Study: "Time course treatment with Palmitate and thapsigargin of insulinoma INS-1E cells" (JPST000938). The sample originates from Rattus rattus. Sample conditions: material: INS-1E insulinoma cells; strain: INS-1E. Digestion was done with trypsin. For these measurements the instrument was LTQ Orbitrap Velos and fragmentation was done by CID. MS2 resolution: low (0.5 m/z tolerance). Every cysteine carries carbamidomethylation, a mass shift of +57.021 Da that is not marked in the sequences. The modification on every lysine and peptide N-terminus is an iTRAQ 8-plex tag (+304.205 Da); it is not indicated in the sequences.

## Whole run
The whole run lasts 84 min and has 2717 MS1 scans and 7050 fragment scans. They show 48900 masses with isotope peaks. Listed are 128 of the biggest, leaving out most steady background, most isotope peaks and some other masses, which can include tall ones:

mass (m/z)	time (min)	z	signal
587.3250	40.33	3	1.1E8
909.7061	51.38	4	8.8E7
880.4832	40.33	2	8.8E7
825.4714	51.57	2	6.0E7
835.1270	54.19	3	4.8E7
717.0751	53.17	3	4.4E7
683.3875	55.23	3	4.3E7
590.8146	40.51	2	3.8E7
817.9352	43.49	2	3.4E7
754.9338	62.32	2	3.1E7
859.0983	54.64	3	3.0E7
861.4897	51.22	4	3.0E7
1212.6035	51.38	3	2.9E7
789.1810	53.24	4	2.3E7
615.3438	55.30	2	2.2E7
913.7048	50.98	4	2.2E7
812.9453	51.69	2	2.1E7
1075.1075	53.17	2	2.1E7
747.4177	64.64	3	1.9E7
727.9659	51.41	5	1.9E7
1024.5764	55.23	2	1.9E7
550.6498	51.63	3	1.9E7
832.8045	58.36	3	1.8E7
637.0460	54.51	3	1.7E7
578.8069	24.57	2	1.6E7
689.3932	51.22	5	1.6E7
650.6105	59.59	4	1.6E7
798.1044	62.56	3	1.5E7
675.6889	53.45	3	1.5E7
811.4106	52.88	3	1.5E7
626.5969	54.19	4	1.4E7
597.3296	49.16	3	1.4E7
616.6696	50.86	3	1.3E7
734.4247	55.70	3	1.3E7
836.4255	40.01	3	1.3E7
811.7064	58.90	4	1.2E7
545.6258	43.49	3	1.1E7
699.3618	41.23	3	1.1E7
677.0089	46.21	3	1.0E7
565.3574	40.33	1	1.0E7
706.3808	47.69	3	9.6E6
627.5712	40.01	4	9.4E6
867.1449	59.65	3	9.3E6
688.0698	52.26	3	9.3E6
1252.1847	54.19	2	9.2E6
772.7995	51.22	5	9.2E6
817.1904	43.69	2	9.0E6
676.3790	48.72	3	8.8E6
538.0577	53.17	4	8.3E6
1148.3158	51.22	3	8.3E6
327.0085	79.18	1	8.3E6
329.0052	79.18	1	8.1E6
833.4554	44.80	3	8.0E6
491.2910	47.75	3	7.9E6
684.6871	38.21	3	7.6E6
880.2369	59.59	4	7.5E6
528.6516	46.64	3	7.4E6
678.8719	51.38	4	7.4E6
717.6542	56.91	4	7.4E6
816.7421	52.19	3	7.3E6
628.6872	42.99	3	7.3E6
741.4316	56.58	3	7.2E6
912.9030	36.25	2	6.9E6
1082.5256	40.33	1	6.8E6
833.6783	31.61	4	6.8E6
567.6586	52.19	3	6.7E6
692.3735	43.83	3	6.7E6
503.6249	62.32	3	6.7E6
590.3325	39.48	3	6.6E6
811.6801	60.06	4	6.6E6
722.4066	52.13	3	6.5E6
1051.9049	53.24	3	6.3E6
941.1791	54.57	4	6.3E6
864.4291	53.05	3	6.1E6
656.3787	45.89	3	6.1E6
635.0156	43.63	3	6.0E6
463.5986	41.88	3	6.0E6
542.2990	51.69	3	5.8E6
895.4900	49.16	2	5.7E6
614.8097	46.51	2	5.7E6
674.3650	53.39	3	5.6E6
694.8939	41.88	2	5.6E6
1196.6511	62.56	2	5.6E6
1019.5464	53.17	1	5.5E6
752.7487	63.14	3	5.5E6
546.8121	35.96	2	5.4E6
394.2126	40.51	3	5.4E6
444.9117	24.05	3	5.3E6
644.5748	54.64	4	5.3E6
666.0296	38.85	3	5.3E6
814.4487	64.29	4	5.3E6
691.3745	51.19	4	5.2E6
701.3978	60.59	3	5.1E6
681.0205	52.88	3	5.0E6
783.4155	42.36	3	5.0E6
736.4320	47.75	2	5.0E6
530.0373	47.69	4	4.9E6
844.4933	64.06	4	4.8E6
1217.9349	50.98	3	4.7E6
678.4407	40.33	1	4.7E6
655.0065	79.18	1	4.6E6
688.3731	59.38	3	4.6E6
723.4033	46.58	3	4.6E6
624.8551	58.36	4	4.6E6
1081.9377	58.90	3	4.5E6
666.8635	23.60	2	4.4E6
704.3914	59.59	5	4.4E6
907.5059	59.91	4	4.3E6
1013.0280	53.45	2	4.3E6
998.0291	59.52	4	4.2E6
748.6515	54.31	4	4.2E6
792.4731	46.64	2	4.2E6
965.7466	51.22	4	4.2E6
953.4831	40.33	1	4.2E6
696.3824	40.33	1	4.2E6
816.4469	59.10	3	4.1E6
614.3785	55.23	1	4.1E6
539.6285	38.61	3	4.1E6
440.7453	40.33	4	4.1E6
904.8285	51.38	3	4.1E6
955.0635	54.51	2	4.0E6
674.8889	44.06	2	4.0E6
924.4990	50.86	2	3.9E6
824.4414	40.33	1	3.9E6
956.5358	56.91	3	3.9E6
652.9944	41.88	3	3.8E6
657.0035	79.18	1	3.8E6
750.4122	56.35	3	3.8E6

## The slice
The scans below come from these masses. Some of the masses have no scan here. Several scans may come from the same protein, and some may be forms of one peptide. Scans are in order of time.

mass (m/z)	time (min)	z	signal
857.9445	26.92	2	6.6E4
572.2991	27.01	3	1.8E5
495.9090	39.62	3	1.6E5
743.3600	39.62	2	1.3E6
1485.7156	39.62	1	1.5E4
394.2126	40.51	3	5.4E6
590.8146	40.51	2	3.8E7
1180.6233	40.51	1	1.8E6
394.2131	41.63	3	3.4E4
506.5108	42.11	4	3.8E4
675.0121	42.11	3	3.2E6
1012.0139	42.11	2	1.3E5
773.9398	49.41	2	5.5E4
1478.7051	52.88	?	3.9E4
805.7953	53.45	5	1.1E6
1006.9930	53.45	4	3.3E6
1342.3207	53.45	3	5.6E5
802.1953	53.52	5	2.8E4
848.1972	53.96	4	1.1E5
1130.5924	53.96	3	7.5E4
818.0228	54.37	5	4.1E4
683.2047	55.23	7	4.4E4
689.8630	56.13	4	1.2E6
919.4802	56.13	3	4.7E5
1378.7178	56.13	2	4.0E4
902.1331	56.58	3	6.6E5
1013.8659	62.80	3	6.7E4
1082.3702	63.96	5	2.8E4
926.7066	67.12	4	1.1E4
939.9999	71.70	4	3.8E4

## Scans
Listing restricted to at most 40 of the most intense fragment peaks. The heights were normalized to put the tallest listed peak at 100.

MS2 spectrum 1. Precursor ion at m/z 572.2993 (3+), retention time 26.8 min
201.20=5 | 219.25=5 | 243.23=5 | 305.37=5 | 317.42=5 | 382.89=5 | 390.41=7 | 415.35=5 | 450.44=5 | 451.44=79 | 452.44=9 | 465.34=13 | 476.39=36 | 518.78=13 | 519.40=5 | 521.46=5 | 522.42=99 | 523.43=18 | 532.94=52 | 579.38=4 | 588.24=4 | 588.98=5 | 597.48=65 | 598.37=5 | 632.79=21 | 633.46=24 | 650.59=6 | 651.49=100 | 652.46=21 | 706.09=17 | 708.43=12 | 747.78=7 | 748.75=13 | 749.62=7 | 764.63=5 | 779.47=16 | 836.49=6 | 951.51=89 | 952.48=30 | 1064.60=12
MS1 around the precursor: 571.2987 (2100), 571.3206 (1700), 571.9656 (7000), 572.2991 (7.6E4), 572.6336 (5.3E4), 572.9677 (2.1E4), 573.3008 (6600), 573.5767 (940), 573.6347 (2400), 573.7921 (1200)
Peak identities: 382.89: y4++, 451.44: y1, 452.44: y1 M+1, 465.34: b1, 476.39: b6++, 522.42: y2, 523.43: y2 M+1, 532.94: b7++, 579.38: b2, 597.48: b8++, 632.79: b9++, 651.49: y3, 652.46: y3 M+1, 708.43: b3, 764.63: y4, 779.47: b4, 836.49: b5, 951.51: b6, 952.48: b6 M+1, 1064.60: b7
Best candidate: CNEAGDIEAK
P(correct): 0.99
Other possibilities: none found
Source protein: Protein FRG1 (Frg1, A0A8I6AQH1, Rattus norvegicus)

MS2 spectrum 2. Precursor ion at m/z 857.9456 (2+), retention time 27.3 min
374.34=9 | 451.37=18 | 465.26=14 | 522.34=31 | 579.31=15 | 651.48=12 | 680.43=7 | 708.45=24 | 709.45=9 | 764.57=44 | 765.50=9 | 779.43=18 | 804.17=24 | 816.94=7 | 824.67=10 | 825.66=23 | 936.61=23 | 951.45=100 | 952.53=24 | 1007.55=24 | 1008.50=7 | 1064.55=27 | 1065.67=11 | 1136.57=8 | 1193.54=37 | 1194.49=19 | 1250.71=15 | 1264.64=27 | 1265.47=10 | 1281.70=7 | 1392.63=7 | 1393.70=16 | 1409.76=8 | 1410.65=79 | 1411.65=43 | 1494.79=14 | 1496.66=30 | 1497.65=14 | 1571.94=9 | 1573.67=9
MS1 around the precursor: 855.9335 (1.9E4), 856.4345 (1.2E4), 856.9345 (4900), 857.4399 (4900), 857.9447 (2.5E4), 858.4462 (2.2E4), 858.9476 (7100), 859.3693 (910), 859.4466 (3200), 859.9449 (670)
The same neutral mass as scan 1, at another charge and at about the same time. Recurring here: scan 1's b3, b4, b6, b7, y1, y2, y3 and y4.
Peak identities: 451.37: y1, 465.26: b1, 522.34: y2, 579.31: b2, 651.48: y3, 680.43: a3, 708.45: b3, 709.45: b3 M+1, 764.57: y4, 765.50: y4 M+1, 779.43: b4, 936.61: y6, 951.45: b6, 952.53: b6 M+1, 1007.55: y7, 1008.50: y7 M+1, 1064.55: b7, 1065.67: b7 M+1, 1136.57: y8, 1193.54: b8, 1194.49: b8 M+1, 1250.71: y9, 1264.64: b9, 1265.47: b9 M+1
Best candidate: CNEAGDIEAK
P(correct): 0.99
Other possibilities: none found
Source protein: Protein FRG1 (Frg1, A0A8I6AQH1, Rattus norvegicus)

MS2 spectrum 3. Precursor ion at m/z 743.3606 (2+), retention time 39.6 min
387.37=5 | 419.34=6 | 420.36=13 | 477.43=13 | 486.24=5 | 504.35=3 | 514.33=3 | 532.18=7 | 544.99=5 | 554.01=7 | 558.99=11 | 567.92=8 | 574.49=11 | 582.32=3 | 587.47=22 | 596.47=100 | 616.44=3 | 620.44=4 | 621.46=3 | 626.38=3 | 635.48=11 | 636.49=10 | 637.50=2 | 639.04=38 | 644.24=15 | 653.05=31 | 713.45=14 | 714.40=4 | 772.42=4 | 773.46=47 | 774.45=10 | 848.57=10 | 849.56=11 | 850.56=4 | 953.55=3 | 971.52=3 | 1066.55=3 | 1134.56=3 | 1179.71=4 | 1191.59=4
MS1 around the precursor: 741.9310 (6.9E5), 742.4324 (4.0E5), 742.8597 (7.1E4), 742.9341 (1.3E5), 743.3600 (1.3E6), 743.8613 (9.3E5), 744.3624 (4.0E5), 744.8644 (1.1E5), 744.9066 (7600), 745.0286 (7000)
Peak identities: 420.36: b1, 477.43: b6-H2O++, 558.99: b7-H2O++, 587.47: b8-H2O++, 596.47: b8++, 626.38: b3-H2O, 644.24: b3 or b9-H2O++, 653.05: b9++, 713.45: y6, 714.40: y6 M+1, 773.46: b4, 774.45: b4 M+1, 953.55: b6-H2O, 971.52: b6, 1066.55: y9, 1134.56: b7, 1191.59: b8
Best candidate: DSHEPTYGIY
P(correct): 0.99
Other possibilities: none found
Source protein: Large ribosomal subunit protein mL38 (Mrpl38, Q5PQN9, Rattus norvegicus)

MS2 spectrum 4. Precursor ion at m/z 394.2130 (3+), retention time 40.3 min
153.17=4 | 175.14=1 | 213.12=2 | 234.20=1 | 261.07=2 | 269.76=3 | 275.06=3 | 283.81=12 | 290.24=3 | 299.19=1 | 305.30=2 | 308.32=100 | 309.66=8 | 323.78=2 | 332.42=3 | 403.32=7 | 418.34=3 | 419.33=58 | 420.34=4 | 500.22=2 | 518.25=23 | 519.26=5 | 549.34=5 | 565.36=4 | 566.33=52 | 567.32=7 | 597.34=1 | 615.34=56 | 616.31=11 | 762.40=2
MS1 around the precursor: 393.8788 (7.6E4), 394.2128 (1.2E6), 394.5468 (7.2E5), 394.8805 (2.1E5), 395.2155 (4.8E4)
Peak identities: 175.14: y1, 283.81: b2++, 290.24: y2, 308.32: y5++, 403.32: y3, 419.33: b1, 420.34: b1 M+1, 518.25: y4, 519.26: y4 M+1, 549.34: b2-NH3, 566.33: b2, 567.32: b2 M+1, 615.34: y5, 616.31: y5 M+1, 762.40: y6
Best candidate: NFPDLDR
P(correct): 0.99
Other possibilities: none found
Source protein: Carboxypeptidase E (Cpe, P15087, Rattus norvegicus)

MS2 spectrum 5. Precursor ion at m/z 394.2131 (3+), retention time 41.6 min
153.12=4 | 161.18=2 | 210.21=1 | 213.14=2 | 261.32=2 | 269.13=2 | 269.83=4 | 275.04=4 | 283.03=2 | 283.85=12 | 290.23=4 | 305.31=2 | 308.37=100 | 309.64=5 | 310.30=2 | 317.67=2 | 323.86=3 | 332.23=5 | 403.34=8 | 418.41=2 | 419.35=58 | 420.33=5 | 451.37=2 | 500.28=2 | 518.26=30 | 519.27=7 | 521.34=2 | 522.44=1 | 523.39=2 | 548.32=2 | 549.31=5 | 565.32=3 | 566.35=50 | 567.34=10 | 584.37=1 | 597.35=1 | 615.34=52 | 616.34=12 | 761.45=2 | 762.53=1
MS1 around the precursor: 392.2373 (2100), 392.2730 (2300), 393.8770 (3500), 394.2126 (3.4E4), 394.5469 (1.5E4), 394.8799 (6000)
Same precursor as scan 4. The peaks in common include scan 4's b1, b2, b2++, y2, y3, y4, y5 and y5++.
Peak identities: 283.85: b2++, 290.23: y2, 308.37: y5++, 403.34: y3, 419.35: b1, 420.33: b1 M+1, 518.26: y4, 519.27: y4 M+1, 549.31: b2-NH3, 566.35: b2, 567.34: b2 M+1, 615.34: y5, 616.34: y5 M+1
Best candidate: NFPDLDR
P(correct): 0.99
Other possibilities: none found
Source protein: Carboxypeptidase E (Cpe, P15087, Rattus norvegicus)

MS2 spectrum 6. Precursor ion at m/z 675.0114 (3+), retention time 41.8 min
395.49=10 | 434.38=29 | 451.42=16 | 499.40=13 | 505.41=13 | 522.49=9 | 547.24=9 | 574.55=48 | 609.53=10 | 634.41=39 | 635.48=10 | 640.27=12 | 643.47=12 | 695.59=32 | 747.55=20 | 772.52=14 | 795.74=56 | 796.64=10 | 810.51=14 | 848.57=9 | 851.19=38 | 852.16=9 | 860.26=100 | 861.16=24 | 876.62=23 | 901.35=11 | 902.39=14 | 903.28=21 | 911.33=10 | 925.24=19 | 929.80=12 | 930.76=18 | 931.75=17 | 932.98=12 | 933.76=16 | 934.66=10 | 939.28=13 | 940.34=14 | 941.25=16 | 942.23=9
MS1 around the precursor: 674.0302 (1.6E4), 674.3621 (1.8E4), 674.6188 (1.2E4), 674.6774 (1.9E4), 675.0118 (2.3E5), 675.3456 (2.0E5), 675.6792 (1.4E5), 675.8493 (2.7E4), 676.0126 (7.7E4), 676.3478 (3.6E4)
Peak identities: 395.49: y6++, 434.38: b1, 505.41: b2, 574.55: y10++, 634.41: b3, 635.48: b3 M+1, 643.47: y5-NH3, 695.59: y12++, 747.55: b4, 772.52: y6-NH3, 795.74: y14++, 848.57: a5, 860.26: b13++, 876.62: b5, 925.24: b14++
Best candidate: EAELEGATEETVRER
P(correct): 0.99
Other possibilities: none found
Source protein: Methylthioribose-1-phosphate isomerase (Mri1, Q5HZE4, Rattus norvegicus)

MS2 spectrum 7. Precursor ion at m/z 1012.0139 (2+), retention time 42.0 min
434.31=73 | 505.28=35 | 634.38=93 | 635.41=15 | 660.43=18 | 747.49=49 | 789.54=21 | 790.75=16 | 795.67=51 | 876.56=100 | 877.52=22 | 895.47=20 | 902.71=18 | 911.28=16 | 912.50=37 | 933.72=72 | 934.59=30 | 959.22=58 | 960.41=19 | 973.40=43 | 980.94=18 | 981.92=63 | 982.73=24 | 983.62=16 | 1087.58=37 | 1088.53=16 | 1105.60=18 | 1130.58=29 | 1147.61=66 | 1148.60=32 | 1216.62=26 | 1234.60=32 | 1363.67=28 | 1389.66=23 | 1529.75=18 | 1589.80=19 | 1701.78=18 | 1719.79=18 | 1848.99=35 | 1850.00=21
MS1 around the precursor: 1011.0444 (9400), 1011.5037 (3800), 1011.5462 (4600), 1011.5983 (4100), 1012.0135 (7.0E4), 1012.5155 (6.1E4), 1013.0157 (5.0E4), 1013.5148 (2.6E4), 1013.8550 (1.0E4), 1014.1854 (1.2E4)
The same neutral mass as scan 6, in a different charge state and at about the same time. Recurring here: scan 6's b1, b2, b3, b4, b5 and y14++.
Peak identities: 434.31: b1, 505.28: b2, 634.38: b3, 635.41: b3 M+1, 660.43: y5, 747.49: b4, 789.54: y6, 795.67: y14++, 876.56: b5, 877.52: b5 M+1, 933.72: b6, 934.59: b6 M+1, 1087.58: b8-H2O, 1088.53: b8-H2O M+1, 1105.60: b8, 1130.58: y10-NH3, 1147.61: y10, 1148.60: y10 M+1, 1216.62: b9-H2O, 1234.60: b9, 1363.67: b10, 1389.66: y12, 1589.80: y14, 1701.78: b13-H2O, 1719.79: b13, 1848.99: b14, 1850.00: b14 M+1
Best candidate: EAELEGATEETVRER
P(correct): 0.99
Other possibilities: none found
Source protein: Methylthioribose-1-phosphate isomerase (Mri1, Q5HZE4, Rattus norvegicus)

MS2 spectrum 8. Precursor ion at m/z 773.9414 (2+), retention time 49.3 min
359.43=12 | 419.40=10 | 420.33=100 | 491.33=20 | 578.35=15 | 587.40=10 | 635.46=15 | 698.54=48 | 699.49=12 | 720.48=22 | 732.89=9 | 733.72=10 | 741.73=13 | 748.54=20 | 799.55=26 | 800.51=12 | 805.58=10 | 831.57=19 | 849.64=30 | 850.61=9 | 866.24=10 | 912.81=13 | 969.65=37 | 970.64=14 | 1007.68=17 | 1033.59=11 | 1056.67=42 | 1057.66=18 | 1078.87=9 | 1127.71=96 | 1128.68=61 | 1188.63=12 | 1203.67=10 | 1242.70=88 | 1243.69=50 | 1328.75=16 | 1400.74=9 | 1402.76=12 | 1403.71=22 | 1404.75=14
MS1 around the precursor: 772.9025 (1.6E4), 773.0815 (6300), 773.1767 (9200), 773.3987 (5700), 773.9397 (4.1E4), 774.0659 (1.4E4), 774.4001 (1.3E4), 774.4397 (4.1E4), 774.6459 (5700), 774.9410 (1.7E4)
Peak identities: 359.43: y3, 420.33: b1, 491.33: b2, 578.35: b3, 635.46: b4, 698.54: y6, 699.49: y6 M+1, 720.48: a5, 748.54: b5, 799.55: y7, 800.51: y7 M+1, 831.57: b6-H2O, 849.64: b6, 850.61: b6 M+1, 969.65: y9, 970.64: y9 M+1, 1056.67: y10, 1057.66: y10 M+1, 1127.71: y11, 1128.68: y11 M+1, 1188.63: b9
Best candidate: DASGLTPLELAR
P(correct): 0.99
Other possibilities: none found
Source protein: Cyclin-dependent kinase 4 inhibitor D (Cdkn2d, Q6P4Z7, Rattus norvegicus)

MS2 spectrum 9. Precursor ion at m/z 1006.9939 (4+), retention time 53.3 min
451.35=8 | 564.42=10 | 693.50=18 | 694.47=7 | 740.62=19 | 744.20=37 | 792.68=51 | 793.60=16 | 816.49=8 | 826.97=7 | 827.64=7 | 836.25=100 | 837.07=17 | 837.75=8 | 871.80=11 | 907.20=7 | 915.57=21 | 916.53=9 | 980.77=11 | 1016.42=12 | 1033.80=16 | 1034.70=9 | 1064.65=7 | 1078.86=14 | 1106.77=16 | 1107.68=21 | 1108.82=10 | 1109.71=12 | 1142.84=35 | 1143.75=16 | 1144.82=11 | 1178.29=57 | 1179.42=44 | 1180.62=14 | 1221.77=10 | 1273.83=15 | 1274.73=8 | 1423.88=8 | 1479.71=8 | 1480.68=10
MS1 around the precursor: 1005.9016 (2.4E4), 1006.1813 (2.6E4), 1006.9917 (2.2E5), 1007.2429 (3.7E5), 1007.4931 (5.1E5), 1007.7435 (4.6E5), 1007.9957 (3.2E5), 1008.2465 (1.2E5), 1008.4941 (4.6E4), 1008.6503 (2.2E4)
Peak identities: 451.35: y1, 564.42: y2, 693.50: y3, 694.47: y3 M+1, 740.62: b10++, 744.20: y11++, 792.68: y4, 793.60: y4 M+1, 816.49: b4, 826.97: y13-H2O++, 836.25: y13++, 871.80: y14++, 907.20: y15++, 915.57: b5, 916.53: b5 M+1, 980.77: y16++, 1016.42: b6, 1033.80: b16++, 1064.65: y7, 1142.84: b18++, 1178.29: b19++, 1221.77: b20++, 1273.83: y22++, 1479.71: b10
Best candidate: CFGFVTYSNVEEADAAM[+15.9949]AASPHAVDGNTVELK
P(correct): 0.99
Other possibilities: none found
Source protein: Heterogeneous nuclear ribonucleoprotein A0 (Hnrnpa0, A0ABK0LU98, Rattus norvegicus)

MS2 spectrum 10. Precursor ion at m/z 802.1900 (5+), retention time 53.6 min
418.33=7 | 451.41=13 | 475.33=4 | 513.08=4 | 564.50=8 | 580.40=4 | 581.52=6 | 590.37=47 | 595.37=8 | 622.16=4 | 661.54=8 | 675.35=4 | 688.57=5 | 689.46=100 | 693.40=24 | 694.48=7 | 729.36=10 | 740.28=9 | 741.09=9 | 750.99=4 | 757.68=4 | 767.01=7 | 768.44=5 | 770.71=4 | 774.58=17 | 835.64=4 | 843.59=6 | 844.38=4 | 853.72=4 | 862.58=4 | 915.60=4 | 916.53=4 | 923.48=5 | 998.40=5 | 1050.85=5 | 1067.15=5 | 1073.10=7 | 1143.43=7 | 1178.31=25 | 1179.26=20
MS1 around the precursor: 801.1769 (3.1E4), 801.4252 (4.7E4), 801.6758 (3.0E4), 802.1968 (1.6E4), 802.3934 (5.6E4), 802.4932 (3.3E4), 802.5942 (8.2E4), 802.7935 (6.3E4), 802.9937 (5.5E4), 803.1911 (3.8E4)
Peak identities: no assignments
Best candidate: not identified

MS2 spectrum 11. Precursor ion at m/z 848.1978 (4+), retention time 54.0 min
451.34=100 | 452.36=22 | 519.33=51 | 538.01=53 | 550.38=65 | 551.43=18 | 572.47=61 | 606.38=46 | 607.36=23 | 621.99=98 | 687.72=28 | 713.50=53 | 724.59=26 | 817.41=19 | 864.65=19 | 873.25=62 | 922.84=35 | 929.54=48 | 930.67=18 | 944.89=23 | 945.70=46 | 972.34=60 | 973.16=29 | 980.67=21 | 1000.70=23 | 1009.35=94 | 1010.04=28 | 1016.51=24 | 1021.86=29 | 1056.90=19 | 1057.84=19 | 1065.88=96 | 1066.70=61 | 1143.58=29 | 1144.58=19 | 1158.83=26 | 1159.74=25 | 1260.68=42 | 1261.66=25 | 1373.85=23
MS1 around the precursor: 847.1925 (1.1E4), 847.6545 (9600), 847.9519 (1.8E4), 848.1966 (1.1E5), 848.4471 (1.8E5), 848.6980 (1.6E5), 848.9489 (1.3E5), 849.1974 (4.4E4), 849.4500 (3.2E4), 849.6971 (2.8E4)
Peak identities: 451.34: y1, 452.36: y1 M+1, 519.33: b2, 550.38: y2, 551.43: y2 M+1, 606.38: b3, 607.36: b3 M+1, 713.50: y3, 724.59: y10++, 817.41: b5, 873.25: b13++, 922.84: b14++, 929.54: y5, 930.67: y5 M+1, 944.89: y14++, 972.34: b15++, 1009.35: y15++, 1016.51: y6, 1021.86: b16++, 1065.88: y16++, 1143.58: b8-H2O, 1158.83: y18++, 1260.68: b9, 1261.66: b9 M+1, 1373.85: b10
Best candidate: TLSPNQESVIQNEVVVCATSTDYVK
P(correct): 0.99
Other possibilities: none found
Source protein: Cordon-bleu WH2 repeat protein-like 1 (Cobll1, A0ABK0LX00, Rattus norvegicus)

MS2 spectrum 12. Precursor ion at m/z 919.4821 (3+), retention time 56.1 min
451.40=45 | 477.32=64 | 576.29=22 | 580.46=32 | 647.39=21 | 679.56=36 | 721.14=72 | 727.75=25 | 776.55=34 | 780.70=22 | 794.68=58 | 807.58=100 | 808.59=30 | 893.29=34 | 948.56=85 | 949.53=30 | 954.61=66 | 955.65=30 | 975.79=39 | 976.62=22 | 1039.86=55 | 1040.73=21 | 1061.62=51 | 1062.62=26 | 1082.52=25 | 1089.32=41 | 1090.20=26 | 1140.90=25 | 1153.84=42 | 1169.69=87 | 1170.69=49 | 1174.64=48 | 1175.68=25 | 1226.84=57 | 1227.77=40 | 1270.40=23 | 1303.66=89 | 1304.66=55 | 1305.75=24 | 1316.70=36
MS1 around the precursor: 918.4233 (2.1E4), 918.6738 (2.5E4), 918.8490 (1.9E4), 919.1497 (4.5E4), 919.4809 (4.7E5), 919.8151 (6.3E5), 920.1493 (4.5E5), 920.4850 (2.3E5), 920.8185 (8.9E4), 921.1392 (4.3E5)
Peak identities: 451.40: y1, 477.32: b2, 576.29: b3, 580.46: y2, 647.39: b4, 679.56: y3, 721.14: b11++, 727.75: y10++ or y17+++, 776.55: b5, 794.68: b12++, 807.58: y5, 808.59: y5 M+1, 948.56: b7, 949.53: b7 M+1, 954.61: y6, 955.65: y6 M+1, 975.79: b15++, 1039.86: b17++, 1061.62: b8, 1062.62: b8 M+1, 1089.32: b18++, 1140.90: y18++, 1153.84: b19++, 1169.69: y8, 1170.69: y8 M+1, 1174.64: b9, 1175.68: b9 M+1, 1303.66: b10, 1304.66: b10 M+1, 1316.70: y9
Best candidate: GDVAEGDLIEHFSQFGAVEK
P(correct): 0.99
Other possibilities: none found
Source protein: Heterogeneous nuclear ribonucleoprotein A0 (Hnrnpa0, A0ABK0LU98, Rattus norvegicus)

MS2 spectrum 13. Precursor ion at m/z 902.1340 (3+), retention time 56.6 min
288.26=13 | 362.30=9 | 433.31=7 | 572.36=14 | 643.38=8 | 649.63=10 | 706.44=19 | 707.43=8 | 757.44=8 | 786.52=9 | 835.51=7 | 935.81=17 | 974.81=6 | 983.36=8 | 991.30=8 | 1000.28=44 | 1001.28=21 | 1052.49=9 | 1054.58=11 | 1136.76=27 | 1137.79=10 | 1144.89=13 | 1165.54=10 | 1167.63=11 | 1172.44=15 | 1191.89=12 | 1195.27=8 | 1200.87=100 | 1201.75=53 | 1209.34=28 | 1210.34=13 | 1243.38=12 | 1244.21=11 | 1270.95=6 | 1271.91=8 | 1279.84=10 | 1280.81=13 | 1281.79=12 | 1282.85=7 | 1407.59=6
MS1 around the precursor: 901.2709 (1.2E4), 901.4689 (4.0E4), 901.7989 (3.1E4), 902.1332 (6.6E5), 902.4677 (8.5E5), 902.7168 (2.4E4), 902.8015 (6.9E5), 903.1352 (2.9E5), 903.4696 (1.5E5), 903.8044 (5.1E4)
Peak identities: 288.26: y2, 362.30: b1, 433.31: b2, 643.38: y5, 649.63: y11++, 706.44: b5, 707.43: b5 M+1, 757.44: y6, 835.51: b6, 935.81: y16++, 974.81: b16++, 983.36: y8-NH3, 991.30: y17-H2O++, 1000.28: y17++, 1052.49: b8, 1054.58: y9-NH3, 1136.76: y20++, 1144.89: b19++, 1165.54: b9, 1167.63: y10-NH3, 1172.44: y21++, 1209.34: b20++, 1280.81: y11-NH3, 1281.79: y11-NH3 M+1, 1407.59: b11
Best candidate: GAGTDEGCLIEILASRNPEEIR
P(correct): 0.99
Other possibilities: none found
Source protein: Annexin A4 (Anxa4, P55260, Rattus norvegicus)

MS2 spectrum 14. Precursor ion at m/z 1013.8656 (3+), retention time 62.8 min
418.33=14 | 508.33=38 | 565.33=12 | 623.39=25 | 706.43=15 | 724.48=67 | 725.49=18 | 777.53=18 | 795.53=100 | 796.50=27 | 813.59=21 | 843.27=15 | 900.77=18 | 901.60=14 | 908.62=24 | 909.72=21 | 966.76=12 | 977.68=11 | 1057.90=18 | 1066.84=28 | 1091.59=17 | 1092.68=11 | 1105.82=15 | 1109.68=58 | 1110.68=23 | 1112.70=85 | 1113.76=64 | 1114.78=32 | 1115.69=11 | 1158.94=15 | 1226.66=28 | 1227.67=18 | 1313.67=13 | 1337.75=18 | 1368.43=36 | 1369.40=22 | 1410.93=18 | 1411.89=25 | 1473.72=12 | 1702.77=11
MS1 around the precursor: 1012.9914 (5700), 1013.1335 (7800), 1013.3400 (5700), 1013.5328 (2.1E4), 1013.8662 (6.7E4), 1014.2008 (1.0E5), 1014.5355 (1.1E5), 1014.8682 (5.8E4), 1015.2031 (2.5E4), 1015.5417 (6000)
Peak identities: 418.33: b1, 508.33: y2, 565.33: b2, 623.39: y3, 706.43: y4-H2O, 724.48: y4, 725.49: y4 M+1, 777.53: y5-H2O, 795.53: y5, 796.50: y5 M+1, 813.59: b4, 843.27: b13-H2O++, 900.77: b14-H2O++ or b5, 908.62: y6, 977.68: y7-H2O, 1066.84: b17++, 1091.59: y8-H2O, 1109.68: y8, 1110.68: y8 M+1, 1112.70: b7, 1113.76: b7 M+1, 1158.94: b19++, 1226.66: b8, 1227.67: b8 M+1, 1313.67: b9, 1337.75: y10, 1473.72: b10
Best candidate: LFTFSLVNSCGTADINSLATDGK
P(correct): 0.99
Other possibilities: none found
Source protein: Ubiquitin carboxyl-terminal hydrolase 4 (Usp4, B2GUZ1, Rattus norvegicus)

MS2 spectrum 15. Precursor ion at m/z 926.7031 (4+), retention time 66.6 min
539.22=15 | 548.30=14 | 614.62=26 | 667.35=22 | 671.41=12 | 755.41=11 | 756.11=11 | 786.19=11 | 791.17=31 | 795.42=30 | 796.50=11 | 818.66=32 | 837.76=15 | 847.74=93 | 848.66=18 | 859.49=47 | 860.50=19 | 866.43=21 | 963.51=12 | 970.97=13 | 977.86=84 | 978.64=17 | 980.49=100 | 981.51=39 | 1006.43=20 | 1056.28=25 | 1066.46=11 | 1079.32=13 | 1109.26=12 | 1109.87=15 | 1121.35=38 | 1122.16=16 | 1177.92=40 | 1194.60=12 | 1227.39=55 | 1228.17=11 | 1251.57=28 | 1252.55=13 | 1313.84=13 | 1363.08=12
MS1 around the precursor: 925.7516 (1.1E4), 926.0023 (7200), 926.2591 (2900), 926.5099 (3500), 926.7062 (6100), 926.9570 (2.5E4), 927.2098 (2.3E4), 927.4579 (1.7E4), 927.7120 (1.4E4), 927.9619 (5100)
Peak identities: 539.22: y4, 667.35: y5, 755.41: b12++, 791.17: b13++, 795.42: y6, 796.50: y6 M+1, 847.74: b14++ or y16++, 866.43: y7, 963.51: y9-NH3, 977.86: b16++, 980.49: y9, 981.51: y9 M+1, 1006.43: b17++ or y19++, 1121.35: b19++, 1177.92: b20++, 1194.60: y11, 1227.39: b21++, 1251.57: y12, 1252.55: y12 M+1, 1363.08: b24++
Best candidate: SALQAIGVEAHQAIM[+15.9949]IGDDIVGDVGGAQQCGM[+15.9949]R
P(correct): 0.90
Other possibilities: none found
Source protein: Phospholysine phosphohistidine inorganic pyrophosphate phosphatase (Lhpp, Q5I0D5, Rattus norvegicus)

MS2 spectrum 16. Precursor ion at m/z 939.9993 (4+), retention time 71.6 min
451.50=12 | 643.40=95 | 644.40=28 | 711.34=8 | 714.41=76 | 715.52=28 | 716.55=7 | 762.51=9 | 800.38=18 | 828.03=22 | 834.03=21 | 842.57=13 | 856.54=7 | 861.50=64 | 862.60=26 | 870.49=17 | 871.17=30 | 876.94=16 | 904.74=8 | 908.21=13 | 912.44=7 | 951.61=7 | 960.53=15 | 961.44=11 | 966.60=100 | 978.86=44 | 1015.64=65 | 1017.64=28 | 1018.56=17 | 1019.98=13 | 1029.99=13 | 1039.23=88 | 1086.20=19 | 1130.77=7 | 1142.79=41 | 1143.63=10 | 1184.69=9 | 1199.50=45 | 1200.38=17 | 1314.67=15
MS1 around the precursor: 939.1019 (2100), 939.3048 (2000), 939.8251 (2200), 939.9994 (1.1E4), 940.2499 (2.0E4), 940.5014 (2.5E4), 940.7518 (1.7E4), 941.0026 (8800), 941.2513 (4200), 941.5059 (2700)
Peak identities: 643.40: y5, 644.40: y5 M+1, 714.41: y6, 715.52: y6 M+1, 856.54: b12-H2O++, 861.50: y7, 862.60: y7 M+1, 960.53: y8, 961.44: y8 M+1, 978.86: b14++, 1017.64: y9, 1018.56: y9 M+1, 1019.98: b15-H2O++, 1086.20: b17++, 1130.77: y10, 1142.79: b18++, 1199.50: b19++, 1314.67: b21++
Best candidate: VW[+31.9898]NPAFDVTPHELITGGIITELGVFAPEELR
P(correct): 0.30
Other possibilities: none found
Source protein: Methylthioribose-1-phosphate isomerase (Mri1, Q5HZE4, Rattus norvegicus), if the peptide is right

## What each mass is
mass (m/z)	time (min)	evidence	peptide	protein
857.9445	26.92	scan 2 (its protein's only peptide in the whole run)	CNEAGDIEAK	Frg1 (rests on one peptide)
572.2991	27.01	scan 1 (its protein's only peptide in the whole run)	CNEAGDIEAK	Frg1 (rests on one peptide)
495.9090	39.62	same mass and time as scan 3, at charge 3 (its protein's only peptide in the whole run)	DSHEPTYGIY	Mrpl38 (rests on one peptide)
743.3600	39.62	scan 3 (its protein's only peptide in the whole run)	DSHEPTYGIY	Mrpl38 (rests on one peptide)
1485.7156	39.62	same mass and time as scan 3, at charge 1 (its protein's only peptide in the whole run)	DSHEPTYGIY	Mrpl38 (rests on one peptide)
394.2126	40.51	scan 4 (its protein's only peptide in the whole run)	NFPDLDR	Cpe (rests on one peptide)
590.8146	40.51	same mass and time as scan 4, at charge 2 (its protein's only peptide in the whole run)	NFPDLDR	Cpe (rests on one peptide)
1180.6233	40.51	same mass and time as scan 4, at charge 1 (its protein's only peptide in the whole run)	NFPDLDR	Cpe (rests on one peptide)
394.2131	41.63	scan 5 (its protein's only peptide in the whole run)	NFPDLDR	Cpe (rests on one peptide)
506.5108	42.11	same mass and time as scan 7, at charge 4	EAELEGATEETVRER	Mri1
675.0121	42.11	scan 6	EAELEGATEETVRER	Mri1
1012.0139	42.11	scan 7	EAELEGATEETVRER	Mri1
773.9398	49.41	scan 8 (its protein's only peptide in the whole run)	DASGLTPLELAR	Cdkn2d (rests on one peptide)
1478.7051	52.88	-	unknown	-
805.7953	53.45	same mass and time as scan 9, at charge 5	CFGFVTYSNVEEADAAM[+15.9949]AASPHAVDGNTVELK	Hnrnpa0
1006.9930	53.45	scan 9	CFGFVTYSNVEEADAAM[+15.9949]AASPHAVDGNTVELK	Hnrnpa0
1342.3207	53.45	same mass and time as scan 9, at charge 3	CFGFVTYSNVEEADAAM[+15.9949]AASPHAVDGNTVELK	Hnrnpa0
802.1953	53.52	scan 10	unknown	-
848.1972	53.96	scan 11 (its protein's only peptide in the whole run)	TLSPNQESVIQNEVVVCATSTDYVK	Cobll1 (rests on one peptide)
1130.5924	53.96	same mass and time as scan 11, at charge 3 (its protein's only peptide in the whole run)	TLSPNQESVIQNEVVVCATSTDYVK	Cobll1 (rests on one peptide)
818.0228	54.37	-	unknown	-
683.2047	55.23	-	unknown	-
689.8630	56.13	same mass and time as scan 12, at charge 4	GDVAEGDLIEHFSQFGAVEK	Hnrnpa0
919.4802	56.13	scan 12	GDVAEGDLIEHFSQFGAVEK	Hnrnpa0
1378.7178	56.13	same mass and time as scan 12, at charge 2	GDVAEGDLIEHFSQFGAVEK	Hnrnpa0
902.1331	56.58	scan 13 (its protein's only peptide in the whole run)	GAGTDEGCLIEILASRNPEEIR	Anxa4 (rests on one peptide)
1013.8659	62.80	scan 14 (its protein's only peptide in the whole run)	LFTFSLVNSCGTADINSLATDGK	Usp4 (rests on one peptide)
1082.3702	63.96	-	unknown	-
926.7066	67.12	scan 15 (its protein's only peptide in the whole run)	SALQAIGVEAHQAIM[+15.9949]IGDDIVGDVGGAQQCGM[+15.9949]R	Lhpp (rests on one peptide)
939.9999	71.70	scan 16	VW[+31.9898]NPAFDVTPHELITGGIITELGVFAPEELR (only a guess)	Mri1, if the peptide is right

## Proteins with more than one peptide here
- Scans 9 and 12: 2 peptides of Heterogeneous nuclear ribonucleoprotein A0 (Hnrnpa0, A0ABK0LU98, Rattus norvegicus). These scans cover residues 49-80 and 107-126 of its 307 residues.